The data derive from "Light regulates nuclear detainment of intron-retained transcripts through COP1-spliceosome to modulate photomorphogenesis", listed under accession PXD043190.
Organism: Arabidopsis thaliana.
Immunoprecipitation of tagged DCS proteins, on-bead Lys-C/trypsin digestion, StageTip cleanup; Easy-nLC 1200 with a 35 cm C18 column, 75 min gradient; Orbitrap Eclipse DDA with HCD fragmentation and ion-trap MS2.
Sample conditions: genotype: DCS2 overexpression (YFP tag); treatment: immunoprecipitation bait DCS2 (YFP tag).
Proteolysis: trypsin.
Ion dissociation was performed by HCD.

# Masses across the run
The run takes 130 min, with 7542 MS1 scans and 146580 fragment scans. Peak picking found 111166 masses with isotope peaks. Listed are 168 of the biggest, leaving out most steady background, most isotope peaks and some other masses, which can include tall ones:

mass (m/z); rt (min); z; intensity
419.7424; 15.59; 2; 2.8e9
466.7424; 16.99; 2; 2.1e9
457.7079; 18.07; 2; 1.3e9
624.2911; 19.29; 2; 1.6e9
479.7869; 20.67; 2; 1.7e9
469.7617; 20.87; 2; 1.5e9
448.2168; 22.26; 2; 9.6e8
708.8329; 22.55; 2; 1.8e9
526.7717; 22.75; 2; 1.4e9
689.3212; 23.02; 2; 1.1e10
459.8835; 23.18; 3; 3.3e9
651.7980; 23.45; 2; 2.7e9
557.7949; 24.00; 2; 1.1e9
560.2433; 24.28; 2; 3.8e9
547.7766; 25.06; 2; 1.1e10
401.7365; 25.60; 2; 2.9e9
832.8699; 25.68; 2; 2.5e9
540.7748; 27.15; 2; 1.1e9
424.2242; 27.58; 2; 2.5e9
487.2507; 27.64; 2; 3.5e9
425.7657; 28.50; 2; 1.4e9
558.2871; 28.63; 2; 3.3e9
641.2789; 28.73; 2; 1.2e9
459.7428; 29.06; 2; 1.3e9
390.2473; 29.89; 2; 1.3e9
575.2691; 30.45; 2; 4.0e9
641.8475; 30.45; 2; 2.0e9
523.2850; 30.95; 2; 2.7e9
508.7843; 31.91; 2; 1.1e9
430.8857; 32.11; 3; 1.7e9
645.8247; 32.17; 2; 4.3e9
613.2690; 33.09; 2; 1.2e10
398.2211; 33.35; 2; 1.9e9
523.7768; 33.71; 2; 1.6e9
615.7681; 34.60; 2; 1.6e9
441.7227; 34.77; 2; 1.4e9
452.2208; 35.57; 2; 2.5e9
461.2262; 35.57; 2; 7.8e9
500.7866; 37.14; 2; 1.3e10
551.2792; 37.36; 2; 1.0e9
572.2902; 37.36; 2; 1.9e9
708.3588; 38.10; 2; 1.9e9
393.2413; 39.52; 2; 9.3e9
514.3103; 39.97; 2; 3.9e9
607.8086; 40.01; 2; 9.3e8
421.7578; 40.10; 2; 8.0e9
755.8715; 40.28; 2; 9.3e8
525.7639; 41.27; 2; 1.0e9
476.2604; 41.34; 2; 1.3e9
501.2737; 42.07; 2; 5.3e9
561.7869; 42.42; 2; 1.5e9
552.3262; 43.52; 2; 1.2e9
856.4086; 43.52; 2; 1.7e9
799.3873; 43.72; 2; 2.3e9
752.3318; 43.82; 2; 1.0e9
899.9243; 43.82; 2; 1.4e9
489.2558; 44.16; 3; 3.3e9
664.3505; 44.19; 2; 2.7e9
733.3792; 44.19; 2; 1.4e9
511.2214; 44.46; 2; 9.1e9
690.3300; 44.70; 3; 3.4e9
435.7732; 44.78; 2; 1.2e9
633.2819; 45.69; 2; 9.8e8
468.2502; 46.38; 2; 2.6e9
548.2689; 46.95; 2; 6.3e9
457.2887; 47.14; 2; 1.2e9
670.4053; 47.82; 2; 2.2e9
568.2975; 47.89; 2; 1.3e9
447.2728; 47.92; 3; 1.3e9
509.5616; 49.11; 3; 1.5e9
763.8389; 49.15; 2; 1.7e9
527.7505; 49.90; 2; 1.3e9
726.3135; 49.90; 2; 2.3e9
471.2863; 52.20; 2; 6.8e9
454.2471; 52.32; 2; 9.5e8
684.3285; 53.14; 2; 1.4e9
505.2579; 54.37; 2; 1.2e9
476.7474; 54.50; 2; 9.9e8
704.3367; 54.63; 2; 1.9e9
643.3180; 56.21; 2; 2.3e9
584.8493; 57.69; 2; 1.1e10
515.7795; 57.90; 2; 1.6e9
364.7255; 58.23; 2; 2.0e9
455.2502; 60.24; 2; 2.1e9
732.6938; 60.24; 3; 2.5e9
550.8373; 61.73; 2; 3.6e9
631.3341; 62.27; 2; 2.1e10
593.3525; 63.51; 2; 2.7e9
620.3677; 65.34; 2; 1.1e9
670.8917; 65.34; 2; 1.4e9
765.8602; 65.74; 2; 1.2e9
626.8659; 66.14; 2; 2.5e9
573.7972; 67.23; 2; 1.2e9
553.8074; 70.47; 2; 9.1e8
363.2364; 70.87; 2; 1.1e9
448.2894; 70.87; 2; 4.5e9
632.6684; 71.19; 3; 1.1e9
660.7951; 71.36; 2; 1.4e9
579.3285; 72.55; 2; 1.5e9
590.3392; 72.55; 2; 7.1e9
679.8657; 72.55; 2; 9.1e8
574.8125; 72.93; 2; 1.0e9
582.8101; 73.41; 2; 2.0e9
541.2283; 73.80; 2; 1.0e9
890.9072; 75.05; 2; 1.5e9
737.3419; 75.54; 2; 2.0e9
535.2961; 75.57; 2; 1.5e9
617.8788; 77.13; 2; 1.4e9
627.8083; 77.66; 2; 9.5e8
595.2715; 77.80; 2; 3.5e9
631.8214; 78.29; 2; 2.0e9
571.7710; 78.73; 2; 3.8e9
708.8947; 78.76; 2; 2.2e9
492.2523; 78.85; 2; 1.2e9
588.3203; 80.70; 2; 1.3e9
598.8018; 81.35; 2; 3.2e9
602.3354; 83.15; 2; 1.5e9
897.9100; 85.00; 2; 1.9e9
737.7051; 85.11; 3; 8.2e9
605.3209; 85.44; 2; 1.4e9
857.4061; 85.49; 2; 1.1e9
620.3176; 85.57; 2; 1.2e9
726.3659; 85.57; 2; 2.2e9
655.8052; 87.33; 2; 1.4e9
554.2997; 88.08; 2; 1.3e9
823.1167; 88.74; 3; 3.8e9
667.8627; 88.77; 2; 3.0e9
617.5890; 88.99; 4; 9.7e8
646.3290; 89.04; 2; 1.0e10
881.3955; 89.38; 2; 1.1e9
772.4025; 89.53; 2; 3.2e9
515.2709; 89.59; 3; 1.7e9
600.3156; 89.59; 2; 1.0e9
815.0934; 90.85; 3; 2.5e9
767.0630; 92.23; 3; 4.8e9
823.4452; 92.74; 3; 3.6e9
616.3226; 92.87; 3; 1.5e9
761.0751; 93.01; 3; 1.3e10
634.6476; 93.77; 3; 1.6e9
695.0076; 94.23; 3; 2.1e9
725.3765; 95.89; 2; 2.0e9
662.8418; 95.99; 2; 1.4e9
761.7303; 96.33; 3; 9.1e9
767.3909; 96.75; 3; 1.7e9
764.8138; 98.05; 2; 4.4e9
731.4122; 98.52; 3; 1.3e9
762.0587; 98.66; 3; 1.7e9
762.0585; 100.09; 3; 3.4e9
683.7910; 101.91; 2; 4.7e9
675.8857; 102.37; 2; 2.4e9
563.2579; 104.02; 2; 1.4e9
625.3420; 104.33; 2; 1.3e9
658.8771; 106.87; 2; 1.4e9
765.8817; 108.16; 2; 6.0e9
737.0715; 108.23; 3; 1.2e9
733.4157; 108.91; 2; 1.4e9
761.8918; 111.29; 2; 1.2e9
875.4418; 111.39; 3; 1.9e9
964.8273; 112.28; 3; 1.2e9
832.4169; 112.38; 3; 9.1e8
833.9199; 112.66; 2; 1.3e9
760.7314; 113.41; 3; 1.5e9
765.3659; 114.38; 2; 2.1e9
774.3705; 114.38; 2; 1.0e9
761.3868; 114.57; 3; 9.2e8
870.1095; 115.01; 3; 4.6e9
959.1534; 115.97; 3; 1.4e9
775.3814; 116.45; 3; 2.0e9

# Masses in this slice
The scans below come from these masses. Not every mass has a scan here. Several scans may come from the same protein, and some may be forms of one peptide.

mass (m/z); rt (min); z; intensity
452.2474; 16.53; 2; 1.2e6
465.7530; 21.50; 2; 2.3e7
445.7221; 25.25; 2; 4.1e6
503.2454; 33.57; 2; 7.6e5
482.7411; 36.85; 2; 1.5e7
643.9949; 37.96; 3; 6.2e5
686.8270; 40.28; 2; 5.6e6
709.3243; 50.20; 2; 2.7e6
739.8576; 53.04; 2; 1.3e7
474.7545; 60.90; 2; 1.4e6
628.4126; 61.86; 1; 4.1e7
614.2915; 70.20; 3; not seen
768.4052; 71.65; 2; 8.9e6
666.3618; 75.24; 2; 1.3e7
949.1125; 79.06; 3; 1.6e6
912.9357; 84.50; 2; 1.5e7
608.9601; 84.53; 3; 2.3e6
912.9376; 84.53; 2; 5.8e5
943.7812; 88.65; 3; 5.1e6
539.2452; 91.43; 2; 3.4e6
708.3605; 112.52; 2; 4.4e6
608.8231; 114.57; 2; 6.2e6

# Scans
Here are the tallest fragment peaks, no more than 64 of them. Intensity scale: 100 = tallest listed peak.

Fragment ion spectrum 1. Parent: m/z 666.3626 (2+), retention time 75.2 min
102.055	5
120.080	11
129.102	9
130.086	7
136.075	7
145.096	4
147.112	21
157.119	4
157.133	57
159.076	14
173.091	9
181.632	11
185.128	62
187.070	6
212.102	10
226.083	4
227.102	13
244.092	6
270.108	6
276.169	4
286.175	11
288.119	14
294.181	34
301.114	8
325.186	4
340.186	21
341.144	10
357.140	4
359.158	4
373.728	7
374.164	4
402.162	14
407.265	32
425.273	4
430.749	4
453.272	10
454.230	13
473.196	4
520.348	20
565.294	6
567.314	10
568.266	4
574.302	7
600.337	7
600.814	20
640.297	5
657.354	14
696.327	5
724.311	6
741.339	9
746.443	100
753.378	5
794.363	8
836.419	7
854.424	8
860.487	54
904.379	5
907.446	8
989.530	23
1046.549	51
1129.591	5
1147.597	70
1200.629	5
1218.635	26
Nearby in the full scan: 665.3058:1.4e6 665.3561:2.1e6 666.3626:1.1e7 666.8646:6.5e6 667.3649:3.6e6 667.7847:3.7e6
What each peak is:
* 147.112 = y1+ +K
* 294.181 = y2+ +F
* 407.265 = y3+ +L
* 520.348 = y4+ +I
* 746.443 = y6+ +PE
* 373.728 = y6++
* 860.487 = y7+ +N
* 430.749 = y7++
* 989.530 = y8+ +E
* 1046.549 = y9+ +G
* 1147.597 = y10+ +T
* 574.302 = y10++
* 1218.635 = y11+ +A
* 185.128 = b2+ +IA
* 286.175 = b3+ +T
* 129.102 = y1-H2O+
* 130.086 = y1-NH3+
* 276.169 = y2-H2O+
* 1129.591 = y10-H2O+
* 565.294 = y10-H2O++
* 1200.629 = y11-H2O+
* 600.814 = y11-H2O++
* 325.186 = b4-H2O+
* 454.230 = b5-H2O+
* 794.363 = b8-H2O+
* 907.446 = b9-H2O+
* 157.133 = a2+
* 657.354 = parent-H2O++
* 145.096 = internal AT-CO
* 159.076 = internal TG
* 173.091 = internal AT
* 187.070 = internal GE
* 212.102 = internal NP
* 226.083 = internal EN-H2O
* 227.102 = internal PE
* 244.092 = internal EN
* 270.108 = internal TGE-H2O
* 288.119 = internal TGE
* 301.114 = internal GEN
* 340.186 = internal PEI
* 341.144 = internal ENP
* 359.158 = internal ATGE
* 402.162 = internal TGEN
* 453.272 = internal PEIL
* 600.337 = internal PEILF
* 102.055 = E immonium
* 120.080 = F immonium
Possible peptides:
1. IATGENPEILFK	0.99

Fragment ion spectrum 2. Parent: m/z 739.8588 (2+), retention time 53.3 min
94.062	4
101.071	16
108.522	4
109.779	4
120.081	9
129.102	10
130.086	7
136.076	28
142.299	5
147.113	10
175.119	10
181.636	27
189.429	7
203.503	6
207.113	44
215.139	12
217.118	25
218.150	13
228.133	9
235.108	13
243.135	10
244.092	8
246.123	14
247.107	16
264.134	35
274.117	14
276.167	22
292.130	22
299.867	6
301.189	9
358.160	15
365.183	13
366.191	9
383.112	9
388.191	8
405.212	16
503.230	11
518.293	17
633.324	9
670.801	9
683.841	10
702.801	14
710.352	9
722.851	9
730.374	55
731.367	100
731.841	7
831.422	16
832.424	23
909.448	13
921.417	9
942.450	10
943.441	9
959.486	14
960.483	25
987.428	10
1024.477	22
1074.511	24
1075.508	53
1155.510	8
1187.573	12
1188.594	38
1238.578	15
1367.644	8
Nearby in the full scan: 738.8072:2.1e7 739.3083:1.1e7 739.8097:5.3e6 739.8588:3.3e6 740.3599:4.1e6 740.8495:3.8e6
What each peak is:
* 175.119 = y1+ +R
* 276.167 = y2+ +T
* 518.293 = y4+ +IE
* 633.324 = y5+ +D
* 730.374 = y6+ +P
* 831.422 = y7+ +T
* 959.486 = y8+ +Q
* 292.130 = b2+ +QY
* 405.212 = b3+ +I
* 1074.511 = b9+
* 942.450 = y8-NH3+
* 274.117 = b2-H2O+
* 388.191 = b3-NH3+
* 101.071 = a1+
* 264.134 = a2+
* 358.160 = internal DIE
* 136.076 = Y immonium
Possible peptides:
1. QYIDQTPDIETR	0.99

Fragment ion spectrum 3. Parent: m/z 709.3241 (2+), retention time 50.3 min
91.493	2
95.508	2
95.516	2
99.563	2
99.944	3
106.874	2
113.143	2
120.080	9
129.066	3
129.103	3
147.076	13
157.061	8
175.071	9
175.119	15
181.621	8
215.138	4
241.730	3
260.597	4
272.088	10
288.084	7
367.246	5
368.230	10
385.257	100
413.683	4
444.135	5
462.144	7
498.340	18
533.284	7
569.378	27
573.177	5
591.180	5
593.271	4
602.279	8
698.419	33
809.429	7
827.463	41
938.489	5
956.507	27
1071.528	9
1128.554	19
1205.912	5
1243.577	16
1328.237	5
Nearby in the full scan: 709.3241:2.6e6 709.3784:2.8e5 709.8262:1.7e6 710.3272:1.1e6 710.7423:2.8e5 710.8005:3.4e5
What each peak is:
* 175.119 = y1+ +R
* 385.257 = y3+ +PL
* 498.340 = y4+ +I
* 569.378 = y5+ +A
* 698.419 = y6+ +E
* 827.463 = y7+ +E
* 956.507 = y8+ +E
* 1071.528 = y9+ +D
* 1128.554 = y10+ +G
* 1243.577 = y11+ +D
* 175.071 = b2+ +SS
* 462.144 = b5+ +DGD
* 367.246 = y3-H2O+
* 368.230 = y3-NH3+
* 938.489 = y8-H2O+
* 157.061 = b2-H2O+
* 272.088 = b3-H2O+
* 444.135 = b5-H2O+
* 573.177 = b6-H2O+
* 147.076 = a2+
* 288.084 = internal DGD
Possible peptides:
1. SSDGDEEEAIPLR	0.99

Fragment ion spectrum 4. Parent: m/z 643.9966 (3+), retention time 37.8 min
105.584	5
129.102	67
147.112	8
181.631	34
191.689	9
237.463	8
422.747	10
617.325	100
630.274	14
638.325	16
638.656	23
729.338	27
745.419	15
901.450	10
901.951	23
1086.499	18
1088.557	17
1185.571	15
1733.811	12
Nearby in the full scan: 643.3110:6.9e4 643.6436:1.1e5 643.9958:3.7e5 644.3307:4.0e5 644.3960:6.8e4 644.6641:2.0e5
What each peak is:
* 147.112 = y1+ +K
* 617.325 = y6+
* 745.419 = y7+ +K
* 422.747 = y8++ +V
* 1088.557 = y10+ +ED
* 901.450 = y17++
* 630.274 = b6+
* 729.338 = b7+ +V
* 1086.499 = b10+ +IED
* 1185.571 = b11+ +V
* 129.102 = y1-H2O+
* 638.325 = parent-NH3+++
* 638.656 = parent-NH3+++ M+1
Possible peptides:
1. KAEGEDVIEDVKPTGQSK	0.90

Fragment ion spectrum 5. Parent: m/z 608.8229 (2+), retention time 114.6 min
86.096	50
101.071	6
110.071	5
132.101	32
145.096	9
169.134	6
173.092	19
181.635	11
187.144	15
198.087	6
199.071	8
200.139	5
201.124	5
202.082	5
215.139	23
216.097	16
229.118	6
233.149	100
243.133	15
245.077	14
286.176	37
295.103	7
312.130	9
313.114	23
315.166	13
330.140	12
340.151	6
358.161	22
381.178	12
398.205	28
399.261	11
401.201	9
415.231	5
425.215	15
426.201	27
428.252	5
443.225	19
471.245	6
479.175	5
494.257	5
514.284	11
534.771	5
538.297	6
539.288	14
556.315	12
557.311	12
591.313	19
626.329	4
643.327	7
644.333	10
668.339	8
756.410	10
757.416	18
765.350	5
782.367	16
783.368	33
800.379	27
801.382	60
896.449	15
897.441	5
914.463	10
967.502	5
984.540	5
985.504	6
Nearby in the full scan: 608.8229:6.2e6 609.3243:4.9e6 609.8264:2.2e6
What each peak is:
* 132.101 = y1+ +L
* 233.149 = y2+ +T
* 216.097 = b2+ +QS
* 330.140 = b3+ +N
* 443.225 = b4+ +I
* 556.315 = b5+ +L
* 800.379 = b7+ +ED
* 215.139 = y2-H2O+
* 286.176 = y3-H2O+
* 399.261 = y4-H2O+
* 514.284 = y5-H2O+
* 643.327 = y6-H2O+
* 756.410 = y7-H2O+
* 198.087 = b2-H2O+
* 199.071 = b2-NH3+
* 312.130 = b3-H2O+
* 313.114 = b3-NH3+
* 425.215 = b4-H2O+
* 426.201 = b4-NH3+
* 538.297 = b5-H2O+
* 539.288 = b5-NH3+
* 782.367 = b7-H2O+
* 101.071 = a1+
* 415.231 = a4+
* 145.096 = internal AT-CO
* 173.092 = internal AT
* 201.124 = internal DL-CO
* 202.082 = internal SN
* 229.118 = internal DL
* 243.133 = internal LE
* 245.077 = internal ED
* 315.166 = internal SNI
* 340.151 = internal LED-H2O
* 358.161 = internal LED
* 401.201 = internal DLAT
* 428.252 = internal SNIL
* 471.245 = internal ILED
* 86.096 = L/I immonium
Possible peptides:
1. QSNILEDLATL	0.99

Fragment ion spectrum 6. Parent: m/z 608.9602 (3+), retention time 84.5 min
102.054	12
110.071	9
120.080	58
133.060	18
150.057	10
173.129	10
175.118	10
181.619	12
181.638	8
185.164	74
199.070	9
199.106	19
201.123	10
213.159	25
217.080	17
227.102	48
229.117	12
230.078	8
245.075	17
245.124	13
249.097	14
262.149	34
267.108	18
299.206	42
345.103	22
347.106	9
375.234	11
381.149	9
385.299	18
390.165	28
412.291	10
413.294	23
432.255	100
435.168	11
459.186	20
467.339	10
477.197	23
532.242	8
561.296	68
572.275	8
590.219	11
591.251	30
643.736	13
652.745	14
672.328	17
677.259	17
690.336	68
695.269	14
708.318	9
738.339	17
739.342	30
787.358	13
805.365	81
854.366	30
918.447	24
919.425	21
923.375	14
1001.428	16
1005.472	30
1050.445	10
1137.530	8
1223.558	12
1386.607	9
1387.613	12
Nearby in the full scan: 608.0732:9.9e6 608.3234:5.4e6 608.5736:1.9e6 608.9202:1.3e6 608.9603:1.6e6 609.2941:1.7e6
What each peak is:
* 175.118 = y1+ +R
* 262.149 = y2+ +S
* 375.234 = y3+ +I
* 432.255 = y4+ +G
* 561.296 = y5+ +E
* 690.336 = y6+ +E
* 805.365 = y7+ +D
* 918.447 = y8+ +L
* 1005.472 = y9+ +S
* 1223.558 = y11+ +SM
* 1386.607 = y12+ +Y
* 213.159 = b2+ +LV
* 245.124 = y2-NH3+
* 672.328 = y6-H2O+
* 787.358 = y7-H2O+
* 185.164 = a2+
* 173.129 = internal SL-CO
* 199.106 = internal PE-CO
* 201.123 = internal SL
* 217.080 = internal DE-CO
* 227.102 = internal PE
* 229.117 = internal LD
* 245.075 = internal DE
* 390.165 = internal PEY
* 477.197 = internal PEYS
* 695.269 = internal PEYSMS
* 102.054 = E immonium
* 1387.613 = y12+ M+1
Possible peptides:
1. LVPEYSMSLDEEGISR	0.99

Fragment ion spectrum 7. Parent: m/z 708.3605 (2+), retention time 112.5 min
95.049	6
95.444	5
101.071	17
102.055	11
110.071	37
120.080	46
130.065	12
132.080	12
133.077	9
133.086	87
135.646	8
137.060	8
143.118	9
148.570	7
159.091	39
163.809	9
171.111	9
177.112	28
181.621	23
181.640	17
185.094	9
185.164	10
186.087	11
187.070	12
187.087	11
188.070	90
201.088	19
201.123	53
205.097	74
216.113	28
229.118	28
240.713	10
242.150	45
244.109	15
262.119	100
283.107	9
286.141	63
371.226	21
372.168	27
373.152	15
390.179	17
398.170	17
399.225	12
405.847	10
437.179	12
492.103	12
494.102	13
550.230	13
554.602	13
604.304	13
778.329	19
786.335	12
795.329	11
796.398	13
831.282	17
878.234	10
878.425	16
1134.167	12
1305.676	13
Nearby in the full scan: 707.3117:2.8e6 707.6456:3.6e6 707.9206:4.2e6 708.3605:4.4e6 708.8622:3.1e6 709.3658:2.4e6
What each peak is:
* 205.097 = y1+ +W
* 262.119 = y2+ +G
* 390.179 = y3+ +Q
* 229.118 = b2+ +DL
* 286.141 = b3+ +G
* 399.225 = b4+ +I
* 187.087 = y1-H2O+
* 244.109 = y2-H2O+
* 372.168 = y3-H2O+
* 373.152 = y3-NH3+
* 201.123 = a2+
* 371.226 = a4+
* 242.150 = internal GIA
* 101.071 = Q immonium
* 102.055 = E immonium
* 159.091 = W immonium
Possible peptides:
1. DLGIAENTVLQGW	0.99

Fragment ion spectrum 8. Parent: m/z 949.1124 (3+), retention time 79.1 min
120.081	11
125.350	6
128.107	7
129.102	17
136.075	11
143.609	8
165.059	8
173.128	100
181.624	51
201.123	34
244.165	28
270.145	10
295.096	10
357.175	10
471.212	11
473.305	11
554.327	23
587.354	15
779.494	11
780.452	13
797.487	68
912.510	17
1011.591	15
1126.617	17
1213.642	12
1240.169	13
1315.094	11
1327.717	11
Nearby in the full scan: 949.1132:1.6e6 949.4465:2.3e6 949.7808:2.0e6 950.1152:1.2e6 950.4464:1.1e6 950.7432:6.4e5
What each peak is:
* 244.165 = y2+ +PK
* 473.305 = y4+ +TK
* 587.354 = y5+ +N
* 797.487 = y7+ +PI
* 912.510 = y8+ +D
* 1011.591 = y9+ +V
* 1126.617 = y10+ +D
* 1213.642 = y11+ +S
* 201.123 = b2+ +SI
* 129.102 = y1-H2O+
* 780.452 = y7-NH3+
* 270.145 = b3-H2O+
* 357.175 = b4-H2O+
* 471.212 = b6-H2O+
* 173.128 = a2+
* 554.327 = internal PINTK
* 120.081 = F immonium
* 136.075 = Y immonium
Possible peptides:
1. SISSGGGGGYGSGSGFGM[Oxidation]ISDVDPINTKPK	0.90

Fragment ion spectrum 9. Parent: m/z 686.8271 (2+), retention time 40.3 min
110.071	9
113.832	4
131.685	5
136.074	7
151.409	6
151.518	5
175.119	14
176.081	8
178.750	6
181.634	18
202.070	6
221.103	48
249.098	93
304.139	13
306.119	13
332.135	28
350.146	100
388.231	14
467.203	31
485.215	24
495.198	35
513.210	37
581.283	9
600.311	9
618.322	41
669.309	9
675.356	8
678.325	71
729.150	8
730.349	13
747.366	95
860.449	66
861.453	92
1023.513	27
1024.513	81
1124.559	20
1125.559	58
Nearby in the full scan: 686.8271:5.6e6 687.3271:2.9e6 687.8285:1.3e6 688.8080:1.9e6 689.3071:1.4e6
What each peak is:
* 175.119 = y1+ +R
* 388.231 = y3+ +NV
* 618.322 = y5+ +TE
* 747.366 = y6+ +E
* 860.449 = y7+ +I
* 1023.513 = y8+ +Y
* 1124.559 = y9+ +T
* 249.098 = b2+ +[Gln->pyro-Glu]-QH
* 350.146 = b3+ +T
* 513.210 = b4+ +Y
* 600.311 = y5-H2O+
* 332.135 = b3-H2O+
* 495.198 = b4-H2O+
* 221.103 = a2+
* 485.215 = a4+
* 110.071 = H immonium
* 136.074 = Y immonium
Possible peptides:
1. [Gln->pyro-Glu]-QHTYIETENVR	0.99

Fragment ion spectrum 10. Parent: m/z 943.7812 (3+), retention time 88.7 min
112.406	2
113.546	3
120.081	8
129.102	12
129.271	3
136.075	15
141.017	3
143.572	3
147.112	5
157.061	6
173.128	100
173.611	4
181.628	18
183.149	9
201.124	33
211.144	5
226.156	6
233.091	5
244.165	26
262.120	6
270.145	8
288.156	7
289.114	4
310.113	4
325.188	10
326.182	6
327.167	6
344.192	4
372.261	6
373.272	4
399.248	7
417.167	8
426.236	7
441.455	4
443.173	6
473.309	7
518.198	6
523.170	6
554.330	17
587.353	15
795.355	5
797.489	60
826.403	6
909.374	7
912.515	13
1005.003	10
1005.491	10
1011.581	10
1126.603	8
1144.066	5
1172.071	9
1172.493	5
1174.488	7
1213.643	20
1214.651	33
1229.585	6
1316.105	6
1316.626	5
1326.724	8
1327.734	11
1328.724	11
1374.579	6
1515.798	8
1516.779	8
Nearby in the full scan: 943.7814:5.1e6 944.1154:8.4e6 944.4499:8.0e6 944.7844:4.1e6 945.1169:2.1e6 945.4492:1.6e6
Compared with scan 8, the neutral mass is about 15.99 Da lighter. Recurring here: scan 8's y2+, y4+, y5+, y7+, y8+, y9+, y10+ and y11+.
What each peak is:
* 147.112 = y1+ +K
* 244.165 = y2+ +P
* 372.261 = y3+ +K
* 473.309 = y4+ +T
* 587.353 = y5+ +N
* 797.489 = y7+ +PI
* 399.248 = y7++
* 912.515 = y8+ +D
* 1011.581 = y9+ +V
* 1126.603 = y10+ +D
* 1213.643 = y11+ +S
* 1326.724 = y12+ +I
* 201.124 = b2+ +SI
* 288.156 = b3+ +S
* 129.102 = y1-H2O+
* 226.156 = y2-H2O+
* 270.145 = b3-H2O+
* 173.128 = a2+
* 183.149 = internal PI-CO
* 211.144 = internal PI
* 262.120 = internal GFG
* 289.114 = internal SSGG
* 325.188 = internal PIN
* 326.182 = internal NTK-H2O
* 344.192 = internal NTK
* 426.236 = internal PINT
* 554.330 = internal PINTK
* 120.081 = F immonium
* 136.075 = Y immonium
* 1327.734 = y12+ M+1
Possible peptides:
1. SISSGGGGGYGSGSGFGMISDVDPINTKPK	0.90

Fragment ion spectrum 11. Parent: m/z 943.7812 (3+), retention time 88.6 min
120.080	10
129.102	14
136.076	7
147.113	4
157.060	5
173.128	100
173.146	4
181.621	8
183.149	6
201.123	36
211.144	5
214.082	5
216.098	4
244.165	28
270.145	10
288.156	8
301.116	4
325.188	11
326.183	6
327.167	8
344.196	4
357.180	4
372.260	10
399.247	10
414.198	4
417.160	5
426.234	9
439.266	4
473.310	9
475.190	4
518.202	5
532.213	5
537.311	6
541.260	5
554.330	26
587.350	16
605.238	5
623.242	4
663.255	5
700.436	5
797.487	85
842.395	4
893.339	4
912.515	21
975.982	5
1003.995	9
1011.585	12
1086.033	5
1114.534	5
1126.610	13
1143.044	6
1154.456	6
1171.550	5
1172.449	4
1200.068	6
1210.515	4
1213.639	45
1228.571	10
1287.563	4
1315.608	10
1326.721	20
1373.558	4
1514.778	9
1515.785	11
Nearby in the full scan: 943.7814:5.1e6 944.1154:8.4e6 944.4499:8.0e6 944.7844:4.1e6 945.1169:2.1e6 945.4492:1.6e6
The same precursor as scan 10 and at about the same time. Recurring here: scan 10's y5+, y7+, y7++, y8+, y9+, y10+, y11+ and y12+.
What each peak is:
* 147.113 = y1+ +K
* 244.165 = y2+ +P
* 372.260 = y3+ +K
* 473.310 = y4+ +T
* 587.350 = y5+ +N
* 700.436 = y6+ +I
* 797.487 = y7+ +P
* 399.247 = y7++
* 912.515 = y8+ +D
* 1011.585 = y9+ +V
* 1126.610 = y10+ +D
* 1213.639 = y11+ +S
* 1326.721 = y12+ +I
* 1514.778 = y14+ +GM
* 1003.995 = y20++
* 201.123 = b2+ +SI
* 288.156 = b3+ +S
* 129.102 = y1-H2O+
* 270.145 = b3-H2O+
* 357.180 = b4-H2O+
* 414.198 = b5-H2O+
* 173.128 = a2+
* 183.149 = internal PI-CO
* 211.144 = internal PI
* 216.098 = internal NT
* 325.188 = internal PIN
* 417.160 = internal SDVD
* 426.234 = internal PINT
* 554.330 = internal PINTK
* 120.080 = F immonium
* 136.076 = Y immonium
* 1515.785 = y14+ M+1
Possible peptides:
1. SISSGGGGGYGSGSGFGMISDVDPINTKPK	0.99

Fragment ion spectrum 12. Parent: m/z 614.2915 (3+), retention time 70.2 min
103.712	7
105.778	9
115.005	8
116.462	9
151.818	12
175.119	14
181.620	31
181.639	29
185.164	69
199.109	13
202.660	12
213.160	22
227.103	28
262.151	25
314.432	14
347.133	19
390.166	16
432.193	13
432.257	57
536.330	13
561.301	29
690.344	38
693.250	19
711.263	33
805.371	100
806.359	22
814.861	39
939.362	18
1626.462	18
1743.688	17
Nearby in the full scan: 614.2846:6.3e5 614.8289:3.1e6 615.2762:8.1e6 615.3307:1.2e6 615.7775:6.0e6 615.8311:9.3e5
Compared with scan 6, this peptide measures about 15.99 Da heavier. Recurring here: scan 6's b2+, y1+, y2+, y4+, y5+, y6+ and y7+.
What each peak is:
* 175.119 = y1+ +R
* 262.151 = y2+ +S
* 432.257 = y4+ +GI
* 561.301 = y5+ +E
* 690.344 = y6+ +E
* 805.371 = y7+ +D
* 814.861 = y14++
* 213.160 = b2+ +LV
* 185.164 = a2+
* 199.109 = internal PE-CO
* 227.103 = internal PE
* 390.166 = internal PEY
* 711.263 = internal PEYSM[Oxidation]S
Possible peptides:
1. LVPEYSM[Oxidation]SLDEEGISR	0.90

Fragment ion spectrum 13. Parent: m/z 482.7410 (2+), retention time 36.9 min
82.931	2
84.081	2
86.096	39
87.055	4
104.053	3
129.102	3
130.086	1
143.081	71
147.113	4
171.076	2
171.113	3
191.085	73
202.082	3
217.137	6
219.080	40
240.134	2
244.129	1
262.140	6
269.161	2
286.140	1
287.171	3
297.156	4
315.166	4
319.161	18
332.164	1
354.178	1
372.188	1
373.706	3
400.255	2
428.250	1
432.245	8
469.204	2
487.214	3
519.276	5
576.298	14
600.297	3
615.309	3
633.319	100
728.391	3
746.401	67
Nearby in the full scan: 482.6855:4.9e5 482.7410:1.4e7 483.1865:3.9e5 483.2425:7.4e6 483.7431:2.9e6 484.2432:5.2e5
What each peak is:
* 147.113 = y1+ +K
* 262.140 = y2+ +D
* 319.161 = y3+ +G
* 432.245 = y4+ +L
* 519.276 = y5+ +S
* 576.298 = y6+ +G
* 633.319 = y7+ +G
* 746.401 = y8+ +I
* 373.706 = y8++
* 219.080 = b2+ +SM
* 332.164 = b3+ +I
* 129.102 = y1-H2O+
* 130.086 = y1-NH3+
* 244.129 = y2-H2O+
* 615.309 = y7-H2O+
* 728.391 = y8-H2O+
* 191.085 = a2+
* 171.113 = internal IG
* 202.082 = internal GGS
* 286.140 = internal LGD
* 315.166 = internal IGGS
* 84.081 = K-NH3 immonium
* 86.096 = L/I immonium
* 104.053 = M immonium
Possible peptides:
1. SMIGGSLGDK	0.99

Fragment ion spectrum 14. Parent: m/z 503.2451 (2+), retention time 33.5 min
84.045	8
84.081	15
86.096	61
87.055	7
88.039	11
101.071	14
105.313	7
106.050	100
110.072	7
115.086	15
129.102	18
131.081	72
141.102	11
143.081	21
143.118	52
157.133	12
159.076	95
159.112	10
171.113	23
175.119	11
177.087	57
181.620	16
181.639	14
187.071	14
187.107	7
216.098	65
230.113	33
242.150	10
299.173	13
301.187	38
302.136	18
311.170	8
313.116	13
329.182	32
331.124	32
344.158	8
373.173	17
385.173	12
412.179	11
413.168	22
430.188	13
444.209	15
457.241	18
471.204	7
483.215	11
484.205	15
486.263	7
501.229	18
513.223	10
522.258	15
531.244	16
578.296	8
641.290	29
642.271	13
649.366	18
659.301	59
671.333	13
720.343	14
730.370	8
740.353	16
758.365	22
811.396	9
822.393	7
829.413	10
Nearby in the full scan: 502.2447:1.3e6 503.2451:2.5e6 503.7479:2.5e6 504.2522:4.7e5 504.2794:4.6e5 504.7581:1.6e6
What each peak is:
* 106.050 = y1+ +S
* 177.087 = y2+ +A
* 159.076 = b2+ +SA
* 216.098 = b3+ +G
* 329.182 = b4+ +I
* 457.241 = b5+ +Q
* 659.301 = b7+ +SD
* 758.365 = b8+ +V
* 829.413 = b9+ +A
* 88.039 = y1-H2O+
* 230.113 = y3-H2O+
* 444.209 = y5-H2O+
* 531.244 = y6-H2O+
* 311.170 = b4-H2O+
* 641.290 = b7-H2O+
* 642.271 = b7-NH3+
* 740.353 = b8-H2O+
* 811.396 = b9-H2O+
* 131.081 = a2+
* 301.187 = a4+
* 730.370 = a8+
* 115.086 = internal AA-CO
* 143.081 = internal AA
* 143.118 = internal GI-CO
* 171.113 = internal GI
* 242.150 = internal IQ
* 299.173 = internal GIQ
* 302.136 = internal SDV
* 313.116 = internal QSD-H2O
* 331.124 = internal QSD
* 373.173 = internal SDVA
* 84.045 = Q-NH3 immonium
* 86.096 = L/I immonium
* 101.071 = Q immonium
Possible peptides:
1. SAGIQSDVAAS	0.99

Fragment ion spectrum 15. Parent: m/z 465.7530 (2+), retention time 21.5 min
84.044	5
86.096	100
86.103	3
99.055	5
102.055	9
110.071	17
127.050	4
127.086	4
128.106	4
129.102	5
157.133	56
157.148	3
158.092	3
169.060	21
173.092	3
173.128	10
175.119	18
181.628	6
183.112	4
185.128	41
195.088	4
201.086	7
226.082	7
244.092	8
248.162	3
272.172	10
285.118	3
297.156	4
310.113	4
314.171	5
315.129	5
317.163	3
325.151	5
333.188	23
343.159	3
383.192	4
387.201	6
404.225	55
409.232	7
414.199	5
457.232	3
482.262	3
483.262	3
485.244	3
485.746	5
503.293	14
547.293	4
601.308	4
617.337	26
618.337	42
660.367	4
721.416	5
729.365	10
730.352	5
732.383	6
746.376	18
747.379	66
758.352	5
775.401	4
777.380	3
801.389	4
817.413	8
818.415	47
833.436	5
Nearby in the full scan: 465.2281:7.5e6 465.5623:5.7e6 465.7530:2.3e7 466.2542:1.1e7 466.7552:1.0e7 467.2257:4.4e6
What each peak is:
* 175.119 = y1+ +R
* 333.188 = y3+ +GT
* 404.225 = y4+ +A
* 503.293 = y5+ +V
* 617.337 = y6+ +N
* 746.376 = y7+ +E
* 817.413 = y8+ +A
* 185.128 = b2+ +LA
* 314.171 = b3+ +E
* 158.092 = y1-NH3+
* 387.201 = y4-NH3+
* 157.133 = a2+
* 173.092 = internal AE-CO
* 201.086 = internal AE
* 226.082 = internal EN-H2O
* 244.092 = internal EN
* 315.129 = internal AEN
* 325.151 = internal ENV-H2O
* 343.159 = internal ENV
* 414.199 = internal AENV
* 84.044 = E-H2O immonium
* 86.096 = L/I immonium
* 102.055 = E immonium
Possible peptides:
1. LAENVAGTR	0.99

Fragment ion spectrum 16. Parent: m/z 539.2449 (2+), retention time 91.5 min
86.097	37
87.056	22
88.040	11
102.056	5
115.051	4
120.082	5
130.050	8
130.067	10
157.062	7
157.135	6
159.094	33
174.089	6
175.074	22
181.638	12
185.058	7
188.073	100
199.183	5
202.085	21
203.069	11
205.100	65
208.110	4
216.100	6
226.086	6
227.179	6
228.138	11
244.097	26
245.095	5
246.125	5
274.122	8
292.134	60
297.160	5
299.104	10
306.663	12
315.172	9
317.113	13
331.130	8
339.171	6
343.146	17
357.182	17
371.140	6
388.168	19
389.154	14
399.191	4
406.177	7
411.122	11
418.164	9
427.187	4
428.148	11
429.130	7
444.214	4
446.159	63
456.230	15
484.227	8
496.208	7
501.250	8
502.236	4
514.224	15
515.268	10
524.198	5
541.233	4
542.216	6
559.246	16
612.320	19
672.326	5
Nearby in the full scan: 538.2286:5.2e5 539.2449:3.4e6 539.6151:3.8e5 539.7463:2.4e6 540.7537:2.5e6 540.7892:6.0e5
What each peak is:
* 205.100 = y1+ +W
* 292.134 = y2+ +S
* 406.177 = y3+ +N
* 203.069 = b2+ +DS
* 317.113 = b3+ +N
* 446.159 = b4+ +E
* 559.246 = b5+ +I
* 672.326 = b6+ +L
* 274.122 = y2-H2O+
* 388.168 = y3-H2O+
* 389.154 = y3-NH3+
* 501.250 = y4-H2O+
* 502.236 = y4-NH3+
* 185.058 = b2-H2O+
* 299.104 = b3-H2O+
* 428.148 = b4-H2O+
* 429.130 = b4-NH3+
* 541.233 = b5-H2O+
* 542.216 = b5-NH3+
* 88.040 = a1+
* 175.074 = a2+
* 418.164 = a4+
* 174.089 = internal SN-CO
* 199.183 = internal IL-CO
* 202.085 = internal SN
* 216.100 = internal NE-CO
* 226.086 = internal NE-H2O
* 227.179 = internal IL
* 228.138 = internal LN
* 244.097 = internal NE
* 297.160 = internal LNS-H2O
* 315.172 = internal LNS
* 331.130 = internal SNE
* 339.171 = internal NEI-H2O
* 357.182 = internal NEI
* 444.214 = internal SNEI
* 86.097 = L/I immonium
* 87.056 = N immonium
* 102.056 = E immonium
* 159.094 = W immonium
Possible peptides:
1. DSNEILNSW	0.99

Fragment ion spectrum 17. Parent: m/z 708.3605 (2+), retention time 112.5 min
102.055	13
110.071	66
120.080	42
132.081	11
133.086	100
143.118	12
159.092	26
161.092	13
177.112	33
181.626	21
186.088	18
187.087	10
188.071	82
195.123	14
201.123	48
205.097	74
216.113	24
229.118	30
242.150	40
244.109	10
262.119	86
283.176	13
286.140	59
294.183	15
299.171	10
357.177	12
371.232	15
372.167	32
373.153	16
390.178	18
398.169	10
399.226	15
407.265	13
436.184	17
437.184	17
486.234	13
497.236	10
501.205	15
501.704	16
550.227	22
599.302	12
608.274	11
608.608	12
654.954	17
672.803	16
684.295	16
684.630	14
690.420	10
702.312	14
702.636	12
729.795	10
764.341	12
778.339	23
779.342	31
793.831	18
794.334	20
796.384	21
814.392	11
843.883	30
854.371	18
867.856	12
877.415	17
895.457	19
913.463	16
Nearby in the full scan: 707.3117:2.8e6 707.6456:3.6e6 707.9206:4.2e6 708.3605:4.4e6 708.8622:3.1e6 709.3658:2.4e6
Same precursor as scan 7 and at about the same time. Recurring here: scan 7's b2+, b3+, b4+, y1+, y2+ and y3+.
What each peak is:
* 205.097 = y1+ +W
* 262.119 = y2+ +G
* 390.178 = y3+ +Q
* 229.118 = b2+ +DL
* 286.140 = b3+ +G
* 399.226 = b4+ +I
* 599.302 = b6+ +AE
* 814.392 = b8+ +NT
* 913.463 = b9+ +V
* 187.087 = y1-H2O+
* 244.109 = y2-H2O+
* 372.167 = y3-H2O+
* 373.153 = y3-NH3+
* 486.234 = y4-NH3+
* 796.384 = b8-H2O+
* 895.457 = b9-H2O+
* 201.123 = a2+
* 371.232 = a4+
* 242.150 = internal GIA
* 299.171 = internal LQG
* 102.055 = E immonium
* 159.092 = W immonium
Possible peptides:
1. DLGIAENTVLQGW	0.99

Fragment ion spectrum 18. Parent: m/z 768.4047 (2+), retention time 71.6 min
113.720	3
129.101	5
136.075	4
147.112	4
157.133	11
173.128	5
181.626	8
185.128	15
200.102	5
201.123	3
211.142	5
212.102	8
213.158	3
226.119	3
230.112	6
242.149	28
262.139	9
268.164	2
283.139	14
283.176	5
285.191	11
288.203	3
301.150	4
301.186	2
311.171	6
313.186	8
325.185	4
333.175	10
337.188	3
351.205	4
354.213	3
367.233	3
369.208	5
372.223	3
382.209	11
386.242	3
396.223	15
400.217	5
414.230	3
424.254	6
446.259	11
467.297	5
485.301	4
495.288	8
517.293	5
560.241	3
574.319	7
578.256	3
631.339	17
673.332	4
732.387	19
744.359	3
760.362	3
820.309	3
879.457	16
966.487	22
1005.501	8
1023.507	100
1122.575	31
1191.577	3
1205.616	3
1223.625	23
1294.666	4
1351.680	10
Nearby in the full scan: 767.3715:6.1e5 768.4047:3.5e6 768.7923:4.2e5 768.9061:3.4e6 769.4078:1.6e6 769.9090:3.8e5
What each peak is:
* 147.112 = y1+ +K
* 262.139 = y2+ +D
* 333.175 = y3+ +A
* 446.259 = y4+ +L
* 517.293 = y5+ +A
* 574.319 = y6+ +G
* 631.339 = y7+ +G
* 732.387 = y8+ +T
* 879.457 = y9+ +F
* 966.487 = y10+ +S
* 1023.507 = y11+ +G
* 1122.575 = y12+ +V
* 1223.625 = y13+ +T
* 1294.666 = y14+ +A
* 1351.680 = y15+ +G
* 185.128 = b2+ +LA
* 242.149 = b3+ +G
* 313.186 = b4+ +A
* 414.230 = b5+ +T
* 129.101 = y1-H2O+
* 1005.501 = y11-H2O+
* 1205.616 = y13-H2O+
* 396.223 = b5-H2O+
* 495.288 = b6-H2O+
* 157.133 = a2+
* 285.191 = a4+
* 173.128 = internal TV-CO
* 200.102 = internal AGA
* 201.123 = internal TV
* 212.102 = internal GAT-H2O
* 230.112 = internal GAT
* 301.150 = internal AGAT
Possible peptides:
1. LAGATVGSFTGGALADK	0.99

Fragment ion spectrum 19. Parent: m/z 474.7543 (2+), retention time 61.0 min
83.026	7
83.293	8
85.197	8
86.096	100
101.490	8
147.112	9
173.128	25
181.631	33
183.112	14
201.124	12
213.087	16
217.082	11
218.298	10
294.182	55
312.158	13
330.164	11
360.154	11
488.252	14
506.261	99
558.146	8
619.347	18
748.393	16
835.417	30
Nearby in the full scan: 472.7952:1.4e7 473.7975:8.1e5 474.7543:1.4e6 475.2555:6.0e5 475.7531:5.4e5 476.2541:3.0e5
What each peak is:
* 147.112 = y1+ +K
* 294.182 = y2+ +F
* 506.261 = y4+ +PD
* 619.347 = y5+ +I
* 748.393 = y6+ +E
* 835.417 = y7+ +S
* 201.124 = b2+ +LS
* 330.164 = b3+ +E
* 488.252 = y4-H2O+
* 183.112 = b2-H2O+
* 312.158 = b3-H2O+
* 173.128 = a2+
* 213.087 = internal PD
* 217.082 = internal SE
* 360.154 = internal PDF
* 86.096 = L/I immonium
Possible peptides:
1. LSEIPDFK	0.99

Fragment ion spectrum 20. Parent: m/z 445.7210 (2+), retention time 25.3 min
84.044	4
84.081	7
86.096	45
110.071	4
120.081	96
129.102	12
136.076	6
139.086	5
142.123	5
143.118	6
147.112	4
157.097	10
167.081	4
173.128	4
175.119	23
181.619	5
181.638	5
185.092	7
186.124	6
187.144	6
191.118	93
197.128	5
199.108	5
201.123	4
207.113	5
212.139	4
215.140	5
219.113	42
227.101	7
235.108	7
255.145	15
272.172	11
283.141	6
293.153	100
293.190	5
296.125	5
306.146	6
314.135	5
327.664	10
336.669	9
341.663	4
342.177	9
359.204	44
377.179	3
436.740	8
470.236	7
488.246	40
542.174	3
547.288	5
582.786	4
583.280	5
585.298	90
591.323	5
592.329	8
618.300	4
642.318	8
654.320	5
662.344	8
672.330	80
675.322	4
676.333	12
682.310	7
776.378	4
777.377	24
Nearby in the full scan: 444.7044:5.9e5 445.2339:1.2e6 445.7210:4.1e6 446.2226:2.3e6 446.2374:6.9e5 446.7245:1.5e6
What each peak is:
* 175.119 = y1+ +R
* 272.172 = y2+ +P
* 359.204 = y3+ +S
* 488.246 = y4+ +E
* 585.298 = y5+ +P
* 293.153 = y5++
* 672.330 = y6+ +S
* 336.669 = y6++
* 219.113 = b2+ +AF
* 306.146 = b3+ +S
* 255.145 = y2-NH3+
* 342.177 = y3-NH3+
* 470.236 = y4-H2O+
* 654.320 = y6-H2O+
* 327.664 = y6-H2O++
* 191.118 = a2+
* 157.097 = internal SP-CO
* 167.081 = internal SP-H2O
* 185.092 = internal SP
* 199.108 = internal PE-CO
* 207.113 = internal FS-CO
* 227.101 = internal PE
* 235.108 = internal FS
* 296.125 = internal SPE-H2O
* 314.135 = internal SPE
* 84.044 = E-H2O immonium
* 120.081 = F immonium
Possible peptides:
1. AFSPESPR	0.99

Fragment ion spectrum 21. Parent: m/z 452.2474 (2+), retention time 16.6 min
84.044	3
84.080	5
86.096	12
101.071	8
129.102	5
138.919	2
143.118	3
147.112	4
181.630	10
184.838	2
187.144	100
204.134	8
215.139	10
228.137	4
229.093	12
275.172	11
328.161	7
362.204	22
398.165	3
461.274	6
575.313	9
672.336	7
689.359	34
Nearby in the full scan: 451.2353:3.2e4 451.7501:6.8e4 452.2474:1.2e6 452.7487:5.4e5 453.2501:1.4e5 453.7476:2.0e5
What each peak is:
* 147.112 = y1+ +K
* 204.134 = y2+ +G
* 275.172 = y3+ +A
* 362.204 = y4+ +S
* 461.274 = y5+ +V
* 575.313 = y6+ +N
* 689.359 = y7+ +N
* 215.139 = b2+ +TL
* 129.102 = y1-H2O+
* 672.336 = y7-NH3+
* 187.144 = a2+
* 228.137 = internal LN
* 229.093 = internal NN
* 328.161 = internal NNV
* 84.080 = K-NH3 immonium
* 86.096 = L/I immonium
Possible peptides:
1. TLNNVSAGK	0.99

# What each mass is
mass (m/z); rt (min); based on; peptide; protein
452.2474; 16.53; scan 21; TLNNVSAGK; RPN5A
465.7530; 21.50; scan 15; LAENVAGTR; RPN5A (or a close relative)
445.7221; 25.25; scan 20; AFSPESPR; At5g16150
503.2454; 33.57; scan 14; SAGIQSDVAAS; At5g16150
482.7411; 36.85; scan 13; SMIGGSLGDK; RPN5A
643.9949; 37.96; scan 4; KAEGEDVIEDVKPTGQSK; At5g05010
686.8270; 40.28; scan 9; [Gln->pyro-Glu]-QHTYIETENVR; At5g05010
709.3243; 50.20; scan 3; SSDGDEEEAIPLR; At5g16150
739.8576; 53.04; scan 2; QYIDQTPDIETR; RPN5A
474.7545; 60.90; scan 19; LSEIPDFK; RPN5A (or a close relative)
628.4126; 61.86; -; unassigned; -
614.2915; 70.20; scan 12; LVPEYSM[Oxidation]SLDEEGISR; At5g05010
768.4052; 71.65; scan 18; LAGATVGSFTGGALADK; At5g16150
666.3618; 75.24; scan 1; IATGENPEILFK; At5g05010
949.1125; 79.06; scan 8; SISSGGGGGYGSGSGFGM[Oxidation]ISDVDPINTKPK; At5g05010
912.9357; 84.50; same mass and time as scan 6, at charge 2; LVPEYSMSLDEEGISR; At5g05010
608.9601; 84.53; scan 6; LVPEYSMSLDEEGISR; At5g05010
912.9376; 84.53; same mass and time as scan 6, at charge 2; LVPEYSMSLDEEGISR; At5g05010
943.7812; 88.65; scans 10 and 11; SISSGGGGGYGSGSGFGMISDVDPINTKPK; At5g05010
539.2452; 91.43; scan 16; DSNEILNSW; RPN5A (or a close relative)
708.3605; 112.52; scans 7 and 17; DLGIAENTVLQGW; At5g16150
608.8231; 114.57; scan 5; QSNILEDLATL; At5g05010

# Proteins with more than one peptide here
- Scans 1, 4, 5, 6, 8, 9, 10, 11 and 12: 6 peptides of Coatomer subunit delta (At5g05010, Q93Y22). These scans cover residues 45-55, 73-83, 89-104, 198-227, 258-275 and 328-339 of its 527 residues.
- Scans 2, 13, 15, 16, 19 and 21: 6 peptides of 26S proteasome non-ATPase regulatory subunit 12 homolog A (RPN5A, Q9FIB6). These scans cover residues 23-31, 77-88, 94-102, 286-293, 323-332 and 403-411 of its 442 residues. 3 of the peptides could also come from a close relative.
- Scans 3, 7, 14, 17, 18 and 20: 5 peptides of Plastidic glucose transporter 4 (At5g16150, Q56ZZ7). These scans cover residues 84-96, 136-148, 154-170, 282-289 and 374-384 of its 546 residues.